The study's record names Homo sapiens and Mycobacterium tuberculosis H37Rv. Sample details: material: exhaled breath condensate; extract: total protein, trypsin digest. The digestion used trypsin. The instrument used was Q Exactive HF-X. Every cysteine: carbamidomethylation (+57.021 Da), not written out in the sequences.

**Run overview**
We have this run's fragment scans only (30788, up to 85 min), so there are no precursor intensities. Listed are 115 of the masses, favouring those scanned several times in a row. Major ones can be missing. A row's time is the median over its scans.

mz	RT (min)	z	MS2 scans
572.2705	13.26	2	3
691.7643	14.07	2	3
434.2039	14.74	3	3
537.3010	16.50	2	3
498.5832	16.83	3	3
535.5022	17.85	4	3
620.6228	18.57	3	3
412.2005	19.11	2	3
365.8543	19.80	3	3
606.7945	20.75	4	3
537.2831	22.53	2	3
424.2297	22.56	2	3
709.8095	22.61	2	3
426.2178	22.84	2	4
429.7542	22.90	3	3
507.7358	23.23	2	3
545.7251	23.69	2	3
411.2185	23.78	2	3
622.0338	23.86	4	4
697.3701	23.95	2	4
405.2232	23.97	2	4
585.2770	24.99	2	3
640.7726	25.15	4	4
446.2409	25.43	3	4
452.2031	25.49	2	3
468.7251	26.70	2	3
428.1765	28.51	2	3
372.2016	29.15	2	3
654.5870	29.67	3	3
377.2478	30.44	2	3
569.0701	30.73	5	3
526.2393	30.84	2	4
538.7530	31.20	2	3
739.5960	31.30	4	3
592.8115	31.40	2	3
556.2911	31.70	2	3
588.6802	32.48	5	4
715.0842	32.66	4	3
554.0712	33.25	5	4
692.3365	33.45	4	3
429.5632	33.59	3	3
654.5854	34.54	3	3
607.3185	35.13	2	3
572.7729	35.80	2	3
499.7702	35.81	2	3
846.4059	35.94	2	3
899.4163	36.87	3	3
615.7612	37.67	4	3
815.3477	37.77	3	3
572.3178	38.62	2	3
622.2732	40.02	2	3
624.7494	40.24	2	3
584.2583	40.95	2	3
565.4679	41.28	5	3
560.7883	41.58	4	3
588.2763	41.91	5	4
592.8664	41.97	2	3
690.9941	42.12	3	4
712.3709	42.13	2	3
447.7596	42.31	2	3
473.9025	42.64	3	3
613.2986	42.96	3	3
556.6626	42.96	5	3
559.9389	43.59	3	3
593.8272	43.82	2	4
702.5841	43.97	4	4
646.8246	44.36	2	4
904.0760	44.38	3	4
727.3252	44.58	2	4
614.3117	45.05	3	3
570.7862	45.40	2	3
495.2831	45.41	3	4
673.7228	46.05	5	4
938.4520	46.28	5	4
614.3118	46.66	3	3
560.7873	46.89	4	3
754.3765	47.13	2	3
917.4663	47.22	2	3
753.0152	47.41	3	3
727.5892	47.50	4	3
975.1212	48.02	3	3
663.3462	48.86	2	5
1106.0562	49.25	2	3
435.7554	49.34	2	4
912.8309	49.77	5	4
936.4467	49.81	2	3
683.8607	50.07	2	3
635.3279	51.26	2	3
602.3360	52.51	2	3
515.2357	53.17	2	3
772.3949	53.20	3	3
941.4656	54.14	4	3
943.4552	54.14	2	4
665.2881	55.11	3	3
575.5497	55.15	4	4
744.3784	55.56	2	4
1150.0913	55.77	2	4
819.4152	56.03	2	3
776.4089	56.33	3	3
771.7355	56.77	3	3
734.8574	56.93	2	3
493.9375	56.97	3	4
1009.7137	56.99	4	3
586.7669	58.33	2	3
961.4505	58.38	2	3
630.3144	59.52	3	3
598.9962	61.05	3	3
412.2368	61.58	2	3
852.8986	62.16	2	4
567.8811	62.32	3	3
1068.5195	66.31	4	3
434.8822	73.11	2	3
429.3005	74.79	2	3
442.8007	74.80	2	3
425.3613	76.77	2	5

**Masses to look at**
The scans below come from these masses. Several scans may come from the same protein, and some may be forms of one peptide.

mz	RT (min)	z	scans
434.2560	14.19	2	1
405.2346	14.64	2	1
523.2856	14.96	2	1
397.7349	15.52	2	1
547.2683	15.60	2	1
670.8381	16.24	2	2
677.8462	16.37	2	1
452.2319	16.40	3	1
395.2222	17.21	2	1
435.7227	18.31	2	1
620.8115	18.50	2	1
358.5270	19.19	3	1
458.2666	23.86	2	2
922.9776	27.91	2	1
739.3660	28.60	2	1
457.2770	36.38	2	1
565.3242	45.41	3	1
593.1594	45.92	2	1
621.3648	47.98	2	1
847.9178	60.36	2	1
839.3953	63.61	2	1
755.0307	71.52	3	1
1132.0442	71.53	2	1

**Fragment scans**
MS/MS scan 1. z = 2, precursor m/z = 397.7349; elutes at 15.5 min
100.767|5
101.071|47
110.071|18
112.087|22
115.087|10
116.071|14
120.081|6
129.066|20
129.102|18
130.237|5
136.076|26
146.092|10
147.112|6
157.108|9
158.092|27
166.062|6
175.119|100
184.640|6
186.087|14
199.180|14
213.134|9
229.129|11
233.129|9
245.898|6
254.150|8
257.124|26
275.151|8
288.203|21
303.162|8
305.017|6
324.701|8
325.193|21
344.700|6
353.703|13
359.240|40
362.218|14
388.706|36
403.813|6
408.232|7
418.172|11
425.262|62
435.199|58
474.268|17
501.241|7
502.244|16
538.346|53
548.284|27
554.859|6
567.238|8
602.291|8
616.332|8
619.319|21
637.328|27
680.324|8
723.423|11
What it could be:
  AGQIHIR, probability 98%
Peak identities: y1 175.119, y3 425.262, y4 538.346, a2 101.071, y1-NH3 158.092, b3 257.124, R-NH3 immonium 112.087, y5-NH3(2+) 325.193, y2 288.203, b2 129.066, H immonium 110.071, internal GQ 186.087, y6(2+) 362.218, y6-NH3(2+) 353.703, y6 723.423, a3 229.129, y1-H2O 157.108, y3-NH3 408.232

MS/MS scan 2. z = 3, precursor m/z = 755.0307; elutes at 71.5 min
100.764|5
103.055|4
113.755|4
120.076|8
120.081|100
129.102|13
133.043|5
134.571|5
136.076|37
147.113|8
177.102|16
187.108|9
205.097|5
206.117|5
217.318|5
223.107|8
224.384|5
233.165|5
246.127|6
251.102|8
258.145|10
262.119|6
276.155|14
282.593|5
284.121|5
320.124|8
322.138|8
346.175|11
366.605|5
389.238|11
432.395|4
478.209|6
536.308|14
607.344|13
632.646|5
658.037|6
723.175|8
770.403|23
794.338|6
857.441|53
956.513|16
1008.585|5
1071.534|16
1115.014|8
What it could be:
  YSLFCLGFGFDVSYAFLEK, probability 99%
Peak identities: F immonium 120.081, y7 857.441, Y immonium 136.076, y6 770.403, y8 956.513, y9 1071.534, internal GF-CO 177.102, y4 536.308, y2 276.155, y5 607.344, y1-H2O 129.102, b3-H2O 346.175, y3 389.238, y2-H2O 258.145, internal VS 187.108, y1 147.113, a2 223.107, internal GFD 320.124, b2 251.102, internal SYA 322.138, internal GFG 262.119, internal FCLG 478.209, internal GF 205.097, C(cam) immonium 133.043

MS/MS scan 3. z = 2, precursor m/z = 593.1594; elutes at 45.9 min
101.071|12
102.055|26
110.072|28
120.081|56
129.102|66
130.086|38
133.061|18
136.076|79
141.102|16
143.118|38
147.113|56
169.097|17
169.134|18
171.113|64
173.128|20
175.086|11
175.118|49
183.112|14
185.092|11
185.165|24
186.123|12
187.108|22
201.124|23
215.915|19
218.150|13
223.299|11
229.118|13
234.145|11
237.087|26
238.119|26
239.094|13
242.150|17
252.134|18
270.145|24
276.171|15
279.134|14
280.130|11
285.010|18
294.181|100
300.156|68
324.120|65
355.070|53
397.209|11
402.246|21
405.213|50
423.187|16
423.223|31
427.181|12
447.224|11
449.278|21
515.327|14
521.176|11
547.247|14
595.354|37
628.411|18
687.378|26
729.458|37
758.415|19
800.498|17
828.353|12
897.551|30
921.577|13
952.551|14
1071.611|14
What it could be: no confident match

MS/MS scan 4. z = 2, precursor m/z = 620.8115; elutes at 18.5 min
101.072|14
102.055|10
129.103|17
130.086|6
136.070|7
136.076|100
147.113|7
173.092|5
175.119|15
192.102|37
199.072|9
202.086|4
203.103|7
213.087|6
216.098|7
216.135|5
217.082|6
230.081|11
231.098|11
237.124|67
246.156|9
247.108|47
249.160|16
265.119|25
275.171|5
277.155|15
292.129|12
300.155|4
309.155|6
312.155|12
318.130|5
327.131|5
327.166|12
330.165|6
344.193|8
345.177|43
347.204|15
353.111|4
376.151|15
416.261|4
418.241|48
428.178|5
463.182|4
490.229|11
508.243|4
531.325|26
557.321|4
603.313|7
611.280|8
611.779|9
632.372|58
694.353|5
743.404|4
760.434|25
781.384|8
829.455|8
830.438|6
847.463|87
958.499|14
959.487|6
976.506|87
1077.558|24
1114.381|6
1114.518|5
What it could be:
  YTESQTIATAR, probability 99%
Peak identities: Y immonium 136.076, y9 976.506, y8 847.463, a2 237.124, y6 632.372, y4 418.241, b2-H2O 247.108, y5 531.325, y7 760.434, b2 265.119, y10 1077.558, b3-H2O 376.151, y1 175.119, y3 347.204, Q immonium 101.072, y9-H2O 958.499, internal TE 231.098, E immonium 102.055, y2 246.156, internal ES-H2O 199.072, y8-H2O 829.455, internal TE-CO 203.103, internal SQ 216.098, internal TE-H2O 213.087, y9-NH3 959.487, y8-NH3 830.438, internal ES 217.082, internal AT 173.092, internal TES 318.130, b4-H2O 463.182, y7-NH3 743.404

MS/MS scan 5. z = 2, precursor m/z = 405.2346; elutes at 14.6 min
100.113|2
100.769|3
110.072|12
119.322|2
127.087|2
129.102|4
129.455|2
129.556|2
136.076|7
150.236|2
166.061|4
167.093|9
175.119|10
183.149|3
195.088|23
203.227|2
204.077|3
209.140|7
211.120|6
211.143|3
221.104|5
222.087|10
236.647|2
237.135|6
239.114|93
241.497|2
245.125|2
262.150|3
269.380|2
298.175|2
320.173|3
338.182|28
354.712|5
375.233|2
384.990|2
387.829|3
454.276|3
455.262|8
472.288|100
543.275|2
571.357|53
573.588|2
What it could be:
  THVPISR, probability 99%
Peak identities: y4 472.288, b2 239.114, y5 571.357, b3 338.182, H immonium 110.072, y1 175.119, y4-NH3 455.262, internal HV-CO 209.140, a2 211.120, internal HV 237.135, b2-H2O 221.104, y6(2+) 354.712, b3-H2O 320.173, internal PI 211.143, y2 262.150, internal PI-CO 183.149, y4-H2O 454.276, y3 375.233, internal PIS 298.175, y2-NH3 245.125, y4(2+) 236.647

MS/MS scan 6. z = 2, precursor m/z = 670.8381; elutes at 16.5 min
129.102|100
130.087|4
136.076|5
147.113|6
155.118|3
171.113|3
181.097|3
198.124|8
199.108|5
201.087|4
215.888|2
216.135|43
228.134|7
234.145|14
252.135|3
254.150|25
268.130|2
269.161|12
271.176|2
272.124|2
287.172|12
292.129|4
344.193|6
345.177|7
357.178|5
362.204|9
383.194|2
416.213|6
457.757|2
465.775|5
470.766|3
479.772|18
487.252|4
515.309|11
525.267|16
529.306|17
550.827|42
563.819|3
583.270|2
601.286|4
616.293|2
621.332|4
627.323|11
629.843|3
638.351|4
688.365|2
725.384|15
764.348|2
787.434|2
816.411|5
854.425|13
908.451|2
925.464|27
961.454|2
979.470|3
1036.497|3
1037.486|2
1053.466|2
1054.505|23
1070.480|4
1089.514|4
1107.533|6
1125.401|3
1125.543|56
What it could be:
  SKAEAESLYQSK, probability 99%
Peak identities: y1-H2O 129.102, y10 1125.543, b2 216.135, y8 925.464, y9 1054.505, y4 525.267, y6 725.384, y2 234.145, y7 854.425, b3 287.172, b3-H2O 269.161, y11(2+) 627.323, y3 362.204, b2-H2O 198.124, y3-NH3 345.177, y1 147.113, y3-H2O 344.193, b4 416.213, b10 1107.533, b8 816.411, b2-NH3 199.108, Y immonium 136.076, internal AE 201.087, b5 487.252, y1-NH3 130.087, internal YQ 292.129, b10-H2O 1089.514, y5 638.351, y9-H2O 1036.497, b9 979.470, b6 616.293, y9-NH3 1037.486, internal AEA 272.124

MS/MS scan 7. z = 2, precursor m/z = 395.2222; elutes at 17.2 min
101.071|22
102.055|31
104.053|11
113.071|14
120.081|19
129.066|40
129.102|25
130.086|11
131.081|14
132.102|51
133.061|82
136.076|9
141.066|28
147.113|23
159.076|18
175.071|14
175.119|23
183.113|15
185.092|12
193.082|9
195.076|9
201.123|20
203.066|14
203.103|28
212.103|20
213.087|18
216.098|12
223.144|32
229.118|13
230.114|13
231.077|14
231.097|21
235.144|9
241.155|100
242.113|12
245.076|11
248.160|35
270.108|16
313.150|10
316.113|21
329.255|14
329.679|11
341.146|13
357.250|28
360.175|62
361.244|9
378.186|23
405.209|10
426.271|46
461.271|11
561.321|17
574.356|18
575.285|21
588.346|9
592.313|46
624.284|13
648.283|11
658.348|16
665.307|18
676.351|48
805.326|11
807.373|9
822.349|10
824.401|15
What it could be:
  LDEAITK, probability 90%
Peak identities: y6 676.351, y2 248.160, E immonium 102.055, y1-H2O 129.102, y1 147.113, a2 201.123, y5 561.321, b2 229.118, y1-NH3 130.086, y3 361.244

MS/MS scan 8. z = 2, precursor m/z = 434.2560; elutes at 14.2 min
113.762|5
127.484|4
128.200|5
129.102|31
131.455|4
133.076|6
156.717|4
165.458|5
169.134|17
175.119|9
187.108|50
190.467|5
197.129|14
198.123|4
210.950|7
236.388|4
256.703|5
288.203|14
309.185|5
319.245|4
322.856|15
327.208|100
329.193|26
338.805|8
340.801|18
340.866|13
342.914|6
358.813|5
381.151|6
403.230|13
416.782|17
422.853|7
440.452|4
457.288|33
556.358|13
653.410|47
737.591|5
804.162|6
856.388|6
What it could be:
  DVPVKPGR, probability 99%
Peak identities: y6(2+) 327.208, a2 187.108, y6 653.410, y4 457.288, y3 329.193, internal VP-CO 169.134, internal VP 197.129, y5 556.358, y1 175.119

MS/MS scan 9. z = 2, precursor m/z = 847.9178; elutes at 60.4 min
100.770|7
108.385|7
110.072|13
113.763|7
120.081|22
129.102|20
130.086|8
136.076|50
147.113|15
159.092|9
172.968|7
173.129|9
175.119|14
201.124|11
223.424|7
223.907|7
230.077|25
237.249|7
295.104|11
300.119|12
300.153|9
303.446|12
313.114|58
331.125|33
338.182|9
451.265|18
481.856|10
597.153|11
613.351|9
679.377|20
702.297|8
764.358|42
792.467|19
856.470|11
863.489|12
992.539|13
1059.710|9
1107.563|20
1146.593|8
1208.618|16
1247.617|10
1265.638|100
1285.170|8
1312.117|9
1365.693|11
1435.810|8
What it could be:
  DNTVGTDEALLDIYR, probability 99%
Peak identities: y11 1265.638, b3-H2O 313.114, Y immonium 136.076, b3 331.125, b2 230.077, y5 679.377, y9 1107.563, y6 792.467, y3 451.265, y10 1208.618, y1 175.119, y8 992.539, internal TV 201.124, y11-H2O 1247.617, y2 338.182, internal TV-CO 173.129

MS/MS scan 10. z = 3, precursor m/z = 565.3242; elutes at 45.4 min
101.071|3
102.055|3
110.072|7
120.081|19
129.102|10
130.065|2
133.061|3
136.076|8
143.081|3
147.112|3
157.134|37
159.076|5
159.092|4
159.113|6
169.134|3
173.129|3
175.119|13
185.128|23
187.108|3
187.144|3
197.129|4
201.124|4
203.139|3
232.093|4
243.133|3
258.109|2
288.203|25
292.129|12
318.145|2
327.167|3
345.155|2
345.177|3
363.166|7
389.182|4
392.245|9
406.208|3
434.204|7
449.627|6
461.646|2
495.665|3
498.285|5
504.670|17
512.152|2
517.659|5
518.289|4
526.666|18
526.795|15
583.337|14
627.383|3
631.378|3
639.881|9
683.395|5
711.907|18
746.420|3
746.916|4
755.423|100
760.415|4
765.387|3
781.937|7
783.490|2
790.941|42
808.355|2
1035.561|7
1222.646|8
What it could be:
  LASGSLLGPDRPIELR, probability 99%
Peak identities: y14(2+) 755.423, y15(2+) 790.941, a2 157.134, y2 288.203, b2 185.128, y13(2+) 711.907, y9(2+) 526.795, y10(2+) 583.337, y1 175.119, y6(2+) 392.245, y11(2+) 639.881, y15-H2O(2+) 781.937, y9-NH3 1035.561, y12(2+) 683.395, internal AS 159.076, y8(2+) 498.285, internal SL 201.124, y14-NH3(2+) 746.916, internal SGS 232.093, internal SL-CO 173.129, E immonium 102.055, y14-H2O(2+) 746.420, internal SGSL 345.177, internal IE 243.133, y5 627.383, y6 783.490

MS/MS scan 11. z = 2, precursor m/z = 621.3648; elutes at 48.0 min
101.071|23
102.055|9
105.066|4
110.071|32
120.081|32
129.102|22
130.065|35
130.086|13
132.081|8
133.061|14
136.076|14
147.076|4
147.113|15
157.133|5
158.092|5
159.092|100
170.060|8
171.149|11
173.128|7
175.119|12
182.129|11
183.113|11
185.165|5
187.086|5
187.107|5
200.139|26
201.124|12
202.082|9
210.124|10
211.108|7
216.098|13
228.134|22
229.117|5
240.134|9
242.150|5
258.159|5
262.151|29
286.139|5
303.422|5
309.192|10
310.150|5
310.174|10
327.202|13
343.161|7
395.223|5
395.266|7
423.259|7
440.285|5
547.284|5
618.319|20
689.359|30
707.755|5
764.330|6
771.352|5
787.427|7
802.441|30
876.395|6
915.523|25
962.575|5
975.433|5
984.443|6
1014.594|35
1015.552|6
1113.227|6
What it could be:
  QVVILAAGLDSR, probability 99%
Peak identities: y10 1014.594, y7 689.359, y8 802.441, y2 262.151, a2 200.139, y9 915.523, a1 101.071, b2 228.134, y6 618.319, b3 327.202, y1 175.119, b2-H2O 210.124, b3-NH3 310.174, b3-H2O 309.192, b4-NH3 423.259, b2-NH3 211.108, b4 440.285, y5 547.284, y1-NH3 158.092, b10-H2O 962.575, internal AGL 242.150, internal GLD 286.139

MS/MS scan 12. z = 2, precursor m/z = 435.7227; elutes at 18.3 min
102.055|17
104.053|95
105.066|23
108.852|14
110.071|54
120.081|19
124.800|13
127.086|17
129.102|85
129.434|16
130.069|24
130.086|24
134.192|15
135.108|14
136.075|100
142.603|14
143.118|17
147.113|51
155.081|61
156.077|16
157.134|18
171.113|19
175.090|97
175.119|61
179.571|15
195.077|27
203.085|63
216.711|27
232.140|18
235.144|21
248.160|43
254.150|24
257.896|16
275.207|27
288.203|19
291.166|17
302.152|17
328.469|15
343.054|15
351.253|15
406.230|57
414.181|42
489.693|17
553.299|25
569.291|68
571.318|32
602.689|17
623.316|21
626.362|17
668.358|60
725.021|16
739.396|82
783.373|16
What it could be:
  MAVYSATK, probability 99%
Peak identities: Y immonium 136.075, a2 175.090, M immonium 104.053, y1-H2O 129.102, y7 739.396, y5 569.291, b2 203.085, y6 668.358, y4 406.230, y1 147.113, y2 248.160, y1-NH3 130.086, internal AV 171.113, b3 302.152, internal AV-CO 143.118

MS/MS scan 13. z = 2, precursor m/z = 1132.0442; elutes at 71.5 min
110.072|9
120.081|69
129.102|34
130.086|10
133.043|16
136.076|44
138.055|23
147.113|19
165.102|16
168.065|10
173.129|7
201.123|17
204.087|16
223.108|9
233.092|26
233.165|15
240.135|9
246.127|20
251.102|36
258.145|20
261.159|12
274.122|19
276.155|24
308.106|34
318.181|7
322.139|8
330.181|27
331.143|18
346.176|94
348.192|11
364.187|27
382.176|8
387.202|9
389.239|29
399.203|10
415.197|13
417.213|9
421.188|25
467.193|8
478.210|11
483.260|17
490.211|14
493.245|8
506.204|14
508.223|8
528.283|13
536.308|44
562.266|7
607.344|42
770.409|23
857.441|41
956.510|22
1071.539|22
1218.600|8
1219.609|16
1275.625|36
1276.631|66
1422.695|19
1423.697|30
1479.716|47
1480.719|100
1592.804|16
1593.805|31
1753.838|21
Same neutral mass as scan 2, in a different charge state and at about the same time. The peaks in common include scan 2's y2, y3, y4, y5, y6, y7, y8 and y9.
What it could be:
  YSLFCLGFGFDVSYAFLEK, probability 99%
Peak identities: b3-H2O 346.176, F immonium 120.081, y13 1479.716, y4 536.308, Y immonium 136.076, y5 607.344, y7 857.441, y11 1275.625, b2 251.102, y1-H2O 129.102, internal FC 308.106, y12 iso1 1423.697, y3 389.239, b3 364.187, internal SLF-H2O 330.181, b2-H2O 233.092, internal LFC 421.188, y2 276.155, y6 770.409, y9 1071.539, y8 956.510, internal CL-CO 246.127, y2-H2O 258.145, internal CL 274.122, y12 1422.695, y1 147.113, internal CLG 331.143, internal SL 201.123, C(cam) immonium 133.043, y14 1592.804, internal LF-CO 233.165, internal LF 261.159, internal SLF 348.192, internal FCLG 478.210, y1-NH3 130.086, a2 223.108, internal SLFC 508.223, internal FGFD 467.193, internal SYA 322.139, y10 1218.600, internal YAF 382.176, b4-H2O 493.245, internal LGF 318.181, internal SL-CO 173.129

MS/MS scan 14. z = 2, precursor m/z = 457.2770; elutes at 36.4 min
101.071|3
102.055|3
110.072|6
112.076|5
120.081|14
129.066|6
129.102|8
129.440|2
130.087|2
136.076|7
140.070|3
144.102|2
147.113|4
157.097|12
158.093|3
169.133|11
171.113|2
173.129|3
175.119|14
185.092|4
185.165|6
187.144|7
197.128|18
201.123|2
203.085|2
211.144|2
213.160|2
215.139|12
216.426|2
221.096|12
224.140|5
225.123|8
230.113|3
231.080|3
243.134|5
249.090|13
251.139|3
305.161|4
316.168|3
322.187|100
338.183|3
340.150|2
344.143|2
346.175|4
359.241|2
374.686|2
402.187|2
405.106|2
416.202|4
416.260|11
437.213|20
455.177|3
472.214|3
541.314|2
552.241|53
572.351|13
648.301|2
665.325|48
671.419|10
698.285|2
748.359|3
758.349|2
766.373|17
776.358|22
What it could be:
  ELVGVGLAR, probability 90%
Peak identities: y1 175.119, y6 572.351, a2 215.139, y4 416.260, y7 671.419, b2-H2O 225.123, b2 243.134, a1 102.055, y1-NH3 158.093, y3 359.241

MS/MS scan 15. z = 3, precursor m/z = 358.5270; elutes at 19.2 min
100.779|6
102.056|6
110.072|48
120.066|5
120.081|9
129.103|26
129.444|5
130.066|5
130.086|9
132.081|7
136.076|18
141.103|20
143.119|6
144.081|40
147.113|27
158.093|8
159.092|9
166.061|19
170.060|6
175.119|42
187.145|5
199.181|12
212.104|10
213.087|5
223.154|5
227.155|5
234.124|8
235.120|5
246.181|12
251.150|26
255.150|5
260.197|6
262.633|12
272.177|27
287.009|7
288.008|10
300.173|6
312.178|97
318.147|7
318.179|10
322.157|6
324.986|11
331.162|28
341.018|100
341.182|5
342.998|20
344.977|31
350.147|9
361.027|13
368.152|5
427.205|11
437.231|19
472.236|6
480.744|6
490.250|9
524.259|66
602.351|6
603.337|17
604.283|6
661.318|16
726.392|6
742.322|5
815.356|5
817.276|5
What it could be:
  IWIHPDHR, probability 99%
Peak identities: y2 312.178, y4 524.259, H immonium 110.072, y1 175.119, y5(2+) 331.162, a2 272.177, internal WIH 437.231, y5 661.318, y4(2+) 262.633, y3 427.205, internal HPD 350.147, W immonium 159.092, y1-NH3 158.093, b2 300.173, y5-H2O(2+) 322.157, y7(2+) 480.744

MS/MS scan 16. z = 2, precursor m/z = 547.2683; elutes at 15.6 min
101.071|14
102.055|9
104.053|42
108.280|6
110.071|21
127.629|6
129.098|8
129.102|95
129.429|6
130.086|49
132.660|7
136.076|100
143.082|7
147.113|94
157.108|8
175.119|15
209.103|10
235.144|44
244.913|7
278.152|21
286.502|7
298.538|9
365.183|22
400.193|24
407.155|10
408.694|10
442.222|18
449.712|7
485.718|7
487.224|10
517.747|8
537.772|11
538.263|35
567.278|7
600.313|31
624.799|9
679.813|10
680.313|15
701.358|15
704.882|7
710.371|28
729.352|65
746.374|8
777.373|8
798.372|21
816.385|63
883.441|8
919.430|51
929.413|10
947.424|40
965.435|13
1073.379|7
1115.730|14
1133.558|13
What it could be:
  RQDSLESMK, probability 99%
Peak identities: y1-H2O 129.102, y1 147.113, b6 729.352, b7 816.385, y8-H2O 919.430, y1-NH3 130.086, M immonium 104.053, b8 947.424, precursor-H2O(2+) 538.263, b5 600.313, b3 400.193, y3 365.183, b7-H2O 798.372, y2 278.152, a6 701.358, Q immonium 101.071, b4 487.224, b7(2+) 408.694, b8-H2O 929.413, E immonium 102.055

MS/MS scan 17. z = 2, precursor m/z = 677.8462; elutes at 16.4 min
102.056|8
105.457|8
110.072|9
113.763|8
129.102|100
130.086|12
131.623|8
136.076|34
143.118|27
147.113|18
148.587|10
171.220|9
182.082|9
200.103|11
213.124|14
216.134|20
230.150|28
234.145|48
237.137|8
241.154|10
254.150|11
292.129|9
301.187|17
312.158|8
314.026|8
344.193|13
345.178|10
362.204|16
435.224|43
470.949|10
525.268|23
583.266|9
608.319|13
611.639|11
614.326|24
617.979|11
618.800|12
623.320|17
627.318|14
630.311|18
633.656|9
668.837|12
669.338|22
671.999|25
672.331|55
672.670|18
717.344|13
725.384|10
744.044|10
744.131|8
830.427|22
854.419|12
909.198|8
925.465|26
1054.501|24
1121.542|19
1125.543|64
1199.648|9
Relative to scan 6, the neutral mass is about 14.02 Da heavier. The peaks in common include that scan's y2, y3, y4, y6, y7, y8, y9 and y10. Shifted by that mass: scan 6's b2 to 230.150, b3 to 301.187, b6 to 630.311, b8 to 830.427, b10 to 1121.542.
What it could be:
  SK[+14.0157]AEAESLYQSK, probability 85%
  none of these, probability 15%
Peak identities: y1-H2O 129.102, y10 1125.543, y2 234.145, Y immonium 136.076, b2 230.150, y8 925.465, y9 1054.501, y4 525.268, precursor-NH3(2+) 669.338, b8 830.427, y2-H2O 216.134, b10 1121.542, b6 630.311, y1 147.113, b3 301.187, y3 362.204, b2-NH3 213.124, y3-H2O 344.193, b7 717.344, y1-NH3 130.086, precursor-H2O(2+) 668.837, y7 854.419, y6 725.384, y3-NH3 345.178, internal YQ 292.129, E immonium 102.056

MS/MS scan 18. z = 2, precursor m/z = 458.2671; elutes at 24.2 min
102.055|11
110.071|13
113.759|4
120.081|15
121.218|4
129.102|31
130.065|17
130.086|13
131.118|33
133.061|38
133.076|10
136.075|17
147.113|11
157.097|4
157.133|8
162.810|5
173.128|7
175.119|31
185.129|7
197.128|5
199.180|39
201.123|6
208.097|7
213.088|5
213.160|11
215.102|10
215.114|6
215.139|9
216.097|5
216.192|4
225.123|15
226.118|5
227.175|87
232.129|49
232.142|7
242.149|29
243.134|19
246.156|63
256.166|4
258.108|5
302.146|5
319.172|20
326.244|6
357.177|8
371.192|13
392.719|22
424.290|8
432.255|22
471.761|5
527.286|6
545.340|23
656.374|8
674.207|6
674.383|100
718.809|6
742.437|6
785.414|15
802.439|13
What it could be:
  LQEELRK, probability 35%
  LQEIISGR, probability 25%
  none of these, probability 40%
The evidence is split between these peptides.
Peak identities for the first candidate: y5 674.383, y1-H2O 129.102, b2 242.149, y4 545.340, y6-H2O(2+) 392.719, y6-NH3 785.414, b2-NH3 225.123, y6 802.439, y1-NH3 130.086, b3 371.192, y1 147.113, E immonium 102.055, y5-H2O 656.374

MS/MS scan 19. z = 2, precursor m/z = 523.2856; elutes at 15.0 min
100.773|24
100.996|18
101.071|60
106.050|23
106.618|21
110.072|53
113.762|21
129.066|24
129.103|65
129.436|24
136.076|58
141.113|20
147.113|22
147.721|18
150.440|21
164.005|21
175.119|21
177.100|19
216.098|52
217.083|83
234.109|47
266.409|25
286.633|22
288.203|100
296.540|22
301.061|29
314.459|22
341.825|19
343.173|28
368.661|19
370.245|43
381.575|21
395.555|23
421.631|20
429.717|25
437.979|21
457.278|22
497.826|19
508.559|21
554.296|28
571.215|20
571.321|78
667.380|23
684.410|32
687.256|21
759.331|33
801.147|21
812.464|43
What it could be:
  KQISNLQQS, probability 99%
Peak identities: y2-NH3 217.083, b5 571.321, Q immonium 101.071, y2-H2O 216.098, y2 234.109, b3 370.245, b7 812.464, b6 684.410, b5-NH3 554.296, y1 106.050, b6-NH3 667.380, b4 457.278

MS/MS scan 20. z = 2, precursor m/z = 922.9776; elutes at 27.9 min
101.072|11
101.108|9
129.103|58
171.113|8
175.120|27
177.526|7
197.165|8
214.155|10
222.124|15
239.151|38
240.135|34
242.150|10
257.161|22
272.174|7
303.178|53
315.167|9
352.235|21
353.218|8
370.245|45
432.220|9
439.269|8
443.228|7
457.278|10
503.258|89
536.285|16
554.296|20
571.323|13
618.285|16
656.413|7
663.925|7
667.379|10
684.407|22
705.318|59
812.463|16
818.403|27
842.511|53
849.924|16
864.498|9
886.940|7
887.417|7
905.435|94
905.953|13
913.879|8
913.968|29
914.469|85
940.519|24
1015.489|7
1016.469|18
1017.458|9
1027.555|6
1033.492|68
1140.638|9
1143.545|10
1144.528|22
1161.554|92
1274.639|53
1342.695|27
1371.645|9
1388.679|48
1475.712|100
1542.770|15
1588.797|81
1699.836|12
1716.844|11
Compared with scan 19, the neutral mass is about 799.38 Da heavier. The peaks in common include that scan's b3, b4, b5, b6 and b7. Shifted by that mass: scan 19's y1 to 905.435 (y8 here), y2 to 1033.492 (y9 here).
What it could be:
  KQISNLQQSISDAEQR, probability 99%
Peak identities: y13 1475.712, y8 905.435, y10 1161.554, y4 503.258, precursor-NH3(2+) 914.469, y14 1588.797, y9 1033.492, y6 705.318, y11 1274.639, y2 303.178, y12 1388.679, b3 370.245, b2-H2O 239.151, b2-NH3 240.135, precursor-H2O(2+) 913.968, b12 1342.695, y7 818.403, y1 175.120, b8 940.519, b6 684.407, b2 257.161, y10-NH3 1144.528, b3-H2O 352.235, b5-NH3 554.296, y9-NH3 1016.469, y5 618.285, b7 812.463, y15-H2O(2+) 849.924, b14 1542.770, b5 571.323, y15-NH3 1699.836, Q immonium 101.072, y15 1716.844, internal QI 242.150, b4 457.278, internal QI-CO 214.155, b6-NH3 667.379, y10-H2O 1143.545, internal ISN 315.167, y3 432.220, y12-NH3 1371.645, b10 1140.638, a1 101.108, b3-NH3 353.218, b4-H2O 439.269, a6 656.413, y8-H2O 887.417, y9-H2O 1015.489, internal QISN 443.228, b9 1027.555

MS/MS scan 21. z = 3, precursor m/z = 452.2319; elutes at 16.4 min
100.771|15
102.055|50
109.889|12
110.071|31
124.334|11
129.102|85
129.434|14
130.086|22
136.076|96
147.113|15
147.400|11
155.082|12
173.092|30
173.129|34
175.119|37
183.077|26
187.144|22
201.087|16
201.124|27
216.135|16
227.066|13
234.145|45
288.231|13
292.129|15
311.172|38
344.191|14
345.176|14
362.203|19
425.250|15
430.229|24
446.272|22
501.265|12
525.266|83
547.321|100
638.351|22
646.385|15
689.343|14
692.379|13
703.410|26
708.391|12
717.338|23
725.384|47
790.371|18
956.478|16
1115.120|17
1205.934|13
Same neutral mass as scan 17, in a different charge state and at about the same time. A modification may sit on another residue here, which would move the fragments between the two sites. Shared peaks include scan 17's b7, y1, y2, y3, y4 and y6.
What it could be:
  SKAE[+14.0157]AESLYQSK, probability 75%
  SK[+14.0157]AEAESLYQSK, probability 10%
  none of these, probability 15%
Positional isomers that this scan does not fully resolve.
Peak identities for the first candidate: Y immonium 136.076, y1-H2O 129.102, y4 525.266, E immonium 102.055, y6 725.384, y2 234.145, y3-NH3(2+) 173.092, b4 430.229, b7 717.338, y1-NH3 130.086, y5 638.351, y3 362.203, b2 216.135, y1 147.113, y3-NH3 345.176, y3-H2O 344.191, a7 689.343, b5 501.265

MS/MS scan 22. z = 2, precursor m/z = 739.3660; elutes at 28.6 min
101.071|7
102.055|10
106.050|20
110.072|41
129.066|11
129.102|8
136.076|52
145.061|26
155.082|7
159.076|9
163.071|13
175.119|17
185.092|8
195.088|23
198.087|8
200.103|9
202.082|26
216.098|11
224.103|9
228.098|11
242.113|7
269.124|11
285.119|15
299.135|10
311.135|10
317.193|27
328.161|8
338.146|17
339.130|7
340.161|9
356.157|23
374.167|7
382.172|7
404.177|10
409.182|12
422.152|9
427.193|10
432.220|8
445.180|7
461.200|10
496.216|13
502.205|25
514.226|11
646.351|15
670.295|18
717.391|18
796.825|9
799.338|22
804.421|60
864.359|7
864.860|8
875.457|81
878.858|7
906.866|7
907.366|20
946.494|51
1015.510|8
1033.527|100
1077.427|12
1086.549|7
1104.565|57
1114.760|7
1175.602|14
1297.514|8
What it could be:
  GASSAASAASATIDAAR, probability 99%
Peak identities: y11 1033.527, y9 875.457, y8 804.421, y12 1104.565, y10 946.494, y3 317.193, b5-H2O 356.157, y7 717.391, y1 175.119, y6 646.351, b4-H2O 285.119, y13 1175.602, b3 216.098, b7-H2O 514.226, b2 129.066, b6-H2O 427.193, internal AS 159.076, y4 432.220, y11-H2O 1015.510, b3-H2O 198.087, a2 101.071, b5 374.167, y12-H2O 1086.549

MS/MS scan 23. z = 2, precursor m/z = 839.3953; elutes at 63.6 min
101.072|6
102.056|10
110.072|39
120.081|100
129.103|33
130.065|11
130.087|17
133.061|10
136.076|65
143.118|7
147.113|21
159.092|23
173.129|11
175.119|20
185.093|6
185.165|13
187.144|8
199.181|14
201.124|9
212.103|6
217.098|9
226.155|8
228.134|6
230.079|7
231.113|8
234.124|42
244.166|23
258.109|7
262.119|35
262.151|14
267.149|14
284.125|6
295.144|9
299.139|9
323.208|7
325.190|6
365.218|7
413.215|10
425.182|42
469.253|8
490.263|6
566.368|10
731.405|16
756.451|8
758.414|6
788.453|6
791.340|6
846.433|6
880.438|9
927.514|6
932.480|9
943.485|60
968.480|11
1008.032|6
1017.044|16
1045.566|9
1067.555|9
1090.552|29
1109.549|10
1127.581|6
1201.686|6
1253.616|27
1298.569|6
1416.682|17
What it could be:
  NFYYFPDQLSIDR, probability 99%
Peak identities: F immonium 120.081, Y immonium 136.076, y8 943.485, b3 425.182, a2 234.124, b2 262.119, y9 1090.552, y10 1253.616, y1 175.119, y11 1416.682, y6 731.405, internal LS-CO 173.129, internal LS 201.124, Q immonium 101.072, y7 846.433, y4 490.263

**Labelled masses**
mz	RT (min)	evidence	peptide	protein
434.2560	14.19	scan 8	DVPVKPGR	eccC5
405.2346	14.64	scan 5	THVPISR	Conserved protein (O06216)
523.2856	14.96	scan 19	KQISNLQQS	KRT1 (or a close relative)
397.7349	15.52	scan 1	AGQIHIR	Conserved protein (O05882)
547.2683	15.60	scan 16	RQDSLESMK	DSP
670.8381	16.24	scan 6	SKAEAESLYQSK	KRT1 (or a close relative)
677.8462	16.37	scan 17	SK[+14.0157]AEAESLYQSK	KRT1 (or a close relative)
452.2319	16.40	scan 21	SKAE[+14.0157]AESLYQSK (site uncertain)	KRT1 (or a close relative)
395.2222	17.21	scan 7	LDEAITK	Rv3193c
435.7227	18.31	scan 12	MAVYSATK	Possible ketoacyl reductase (Q10782)
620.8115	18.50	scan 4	YTESQTIATAR	gabD2
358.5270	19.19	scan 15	IWIHPDHR	GCN5-related N-acetyltransferase (I6XW38)
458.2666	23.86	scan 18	LQEELRK (only a guess)	-
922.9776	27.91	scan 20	KQISNLQQSISDAEQR	KRT1 (or a close relative)
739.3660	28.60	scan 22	GASSAASAASATIDAAR	mdh
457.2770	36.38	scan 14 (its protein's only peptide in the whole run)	ELVGVGLAR	Rv1738 (rests on one peptide)
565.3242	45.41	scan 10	LASGSLLGPDRPIELR	mdh
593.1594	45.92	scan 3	no label	-
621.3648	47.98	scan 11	QVVILAAGLDSR	Rv0281 (or a close relative)
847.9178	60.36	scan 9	DNTVGTDEALLDIYR	rpoB
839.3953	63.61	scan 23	NFYYFPDQLSIDR	Rv3193c
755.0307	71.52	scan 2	YSLFCLGFGFDVSYAFLEK	ITIH4
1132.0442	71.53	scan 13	YSLFCLGFGFDVSYAFLEK	ITIH4

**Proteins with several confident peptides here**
- Scans 6, 17, 19, 20 and 21: 3 peptides of Keratin, type II cytoskeletal 1 (KRT1, P04264, Homo sapiens). These scans cover residues 365-376 and 417-432 of its 644 residues.
- Scans 7 and 23: 2 peptides of UPF0182 protein Rv3193c (Rv3193c, P9WFL3, Mycobacterium tuberculosis). These scans cover residues 388-400 and 981-987 of its 992 residues.
- Scans 10 and 22: 2 peptides of Malate dehydrogenase (mdh, P9WK13, Mycobacterium tuberculosis). These scans cover residues 25-40 and 236-252 of its 329 residues.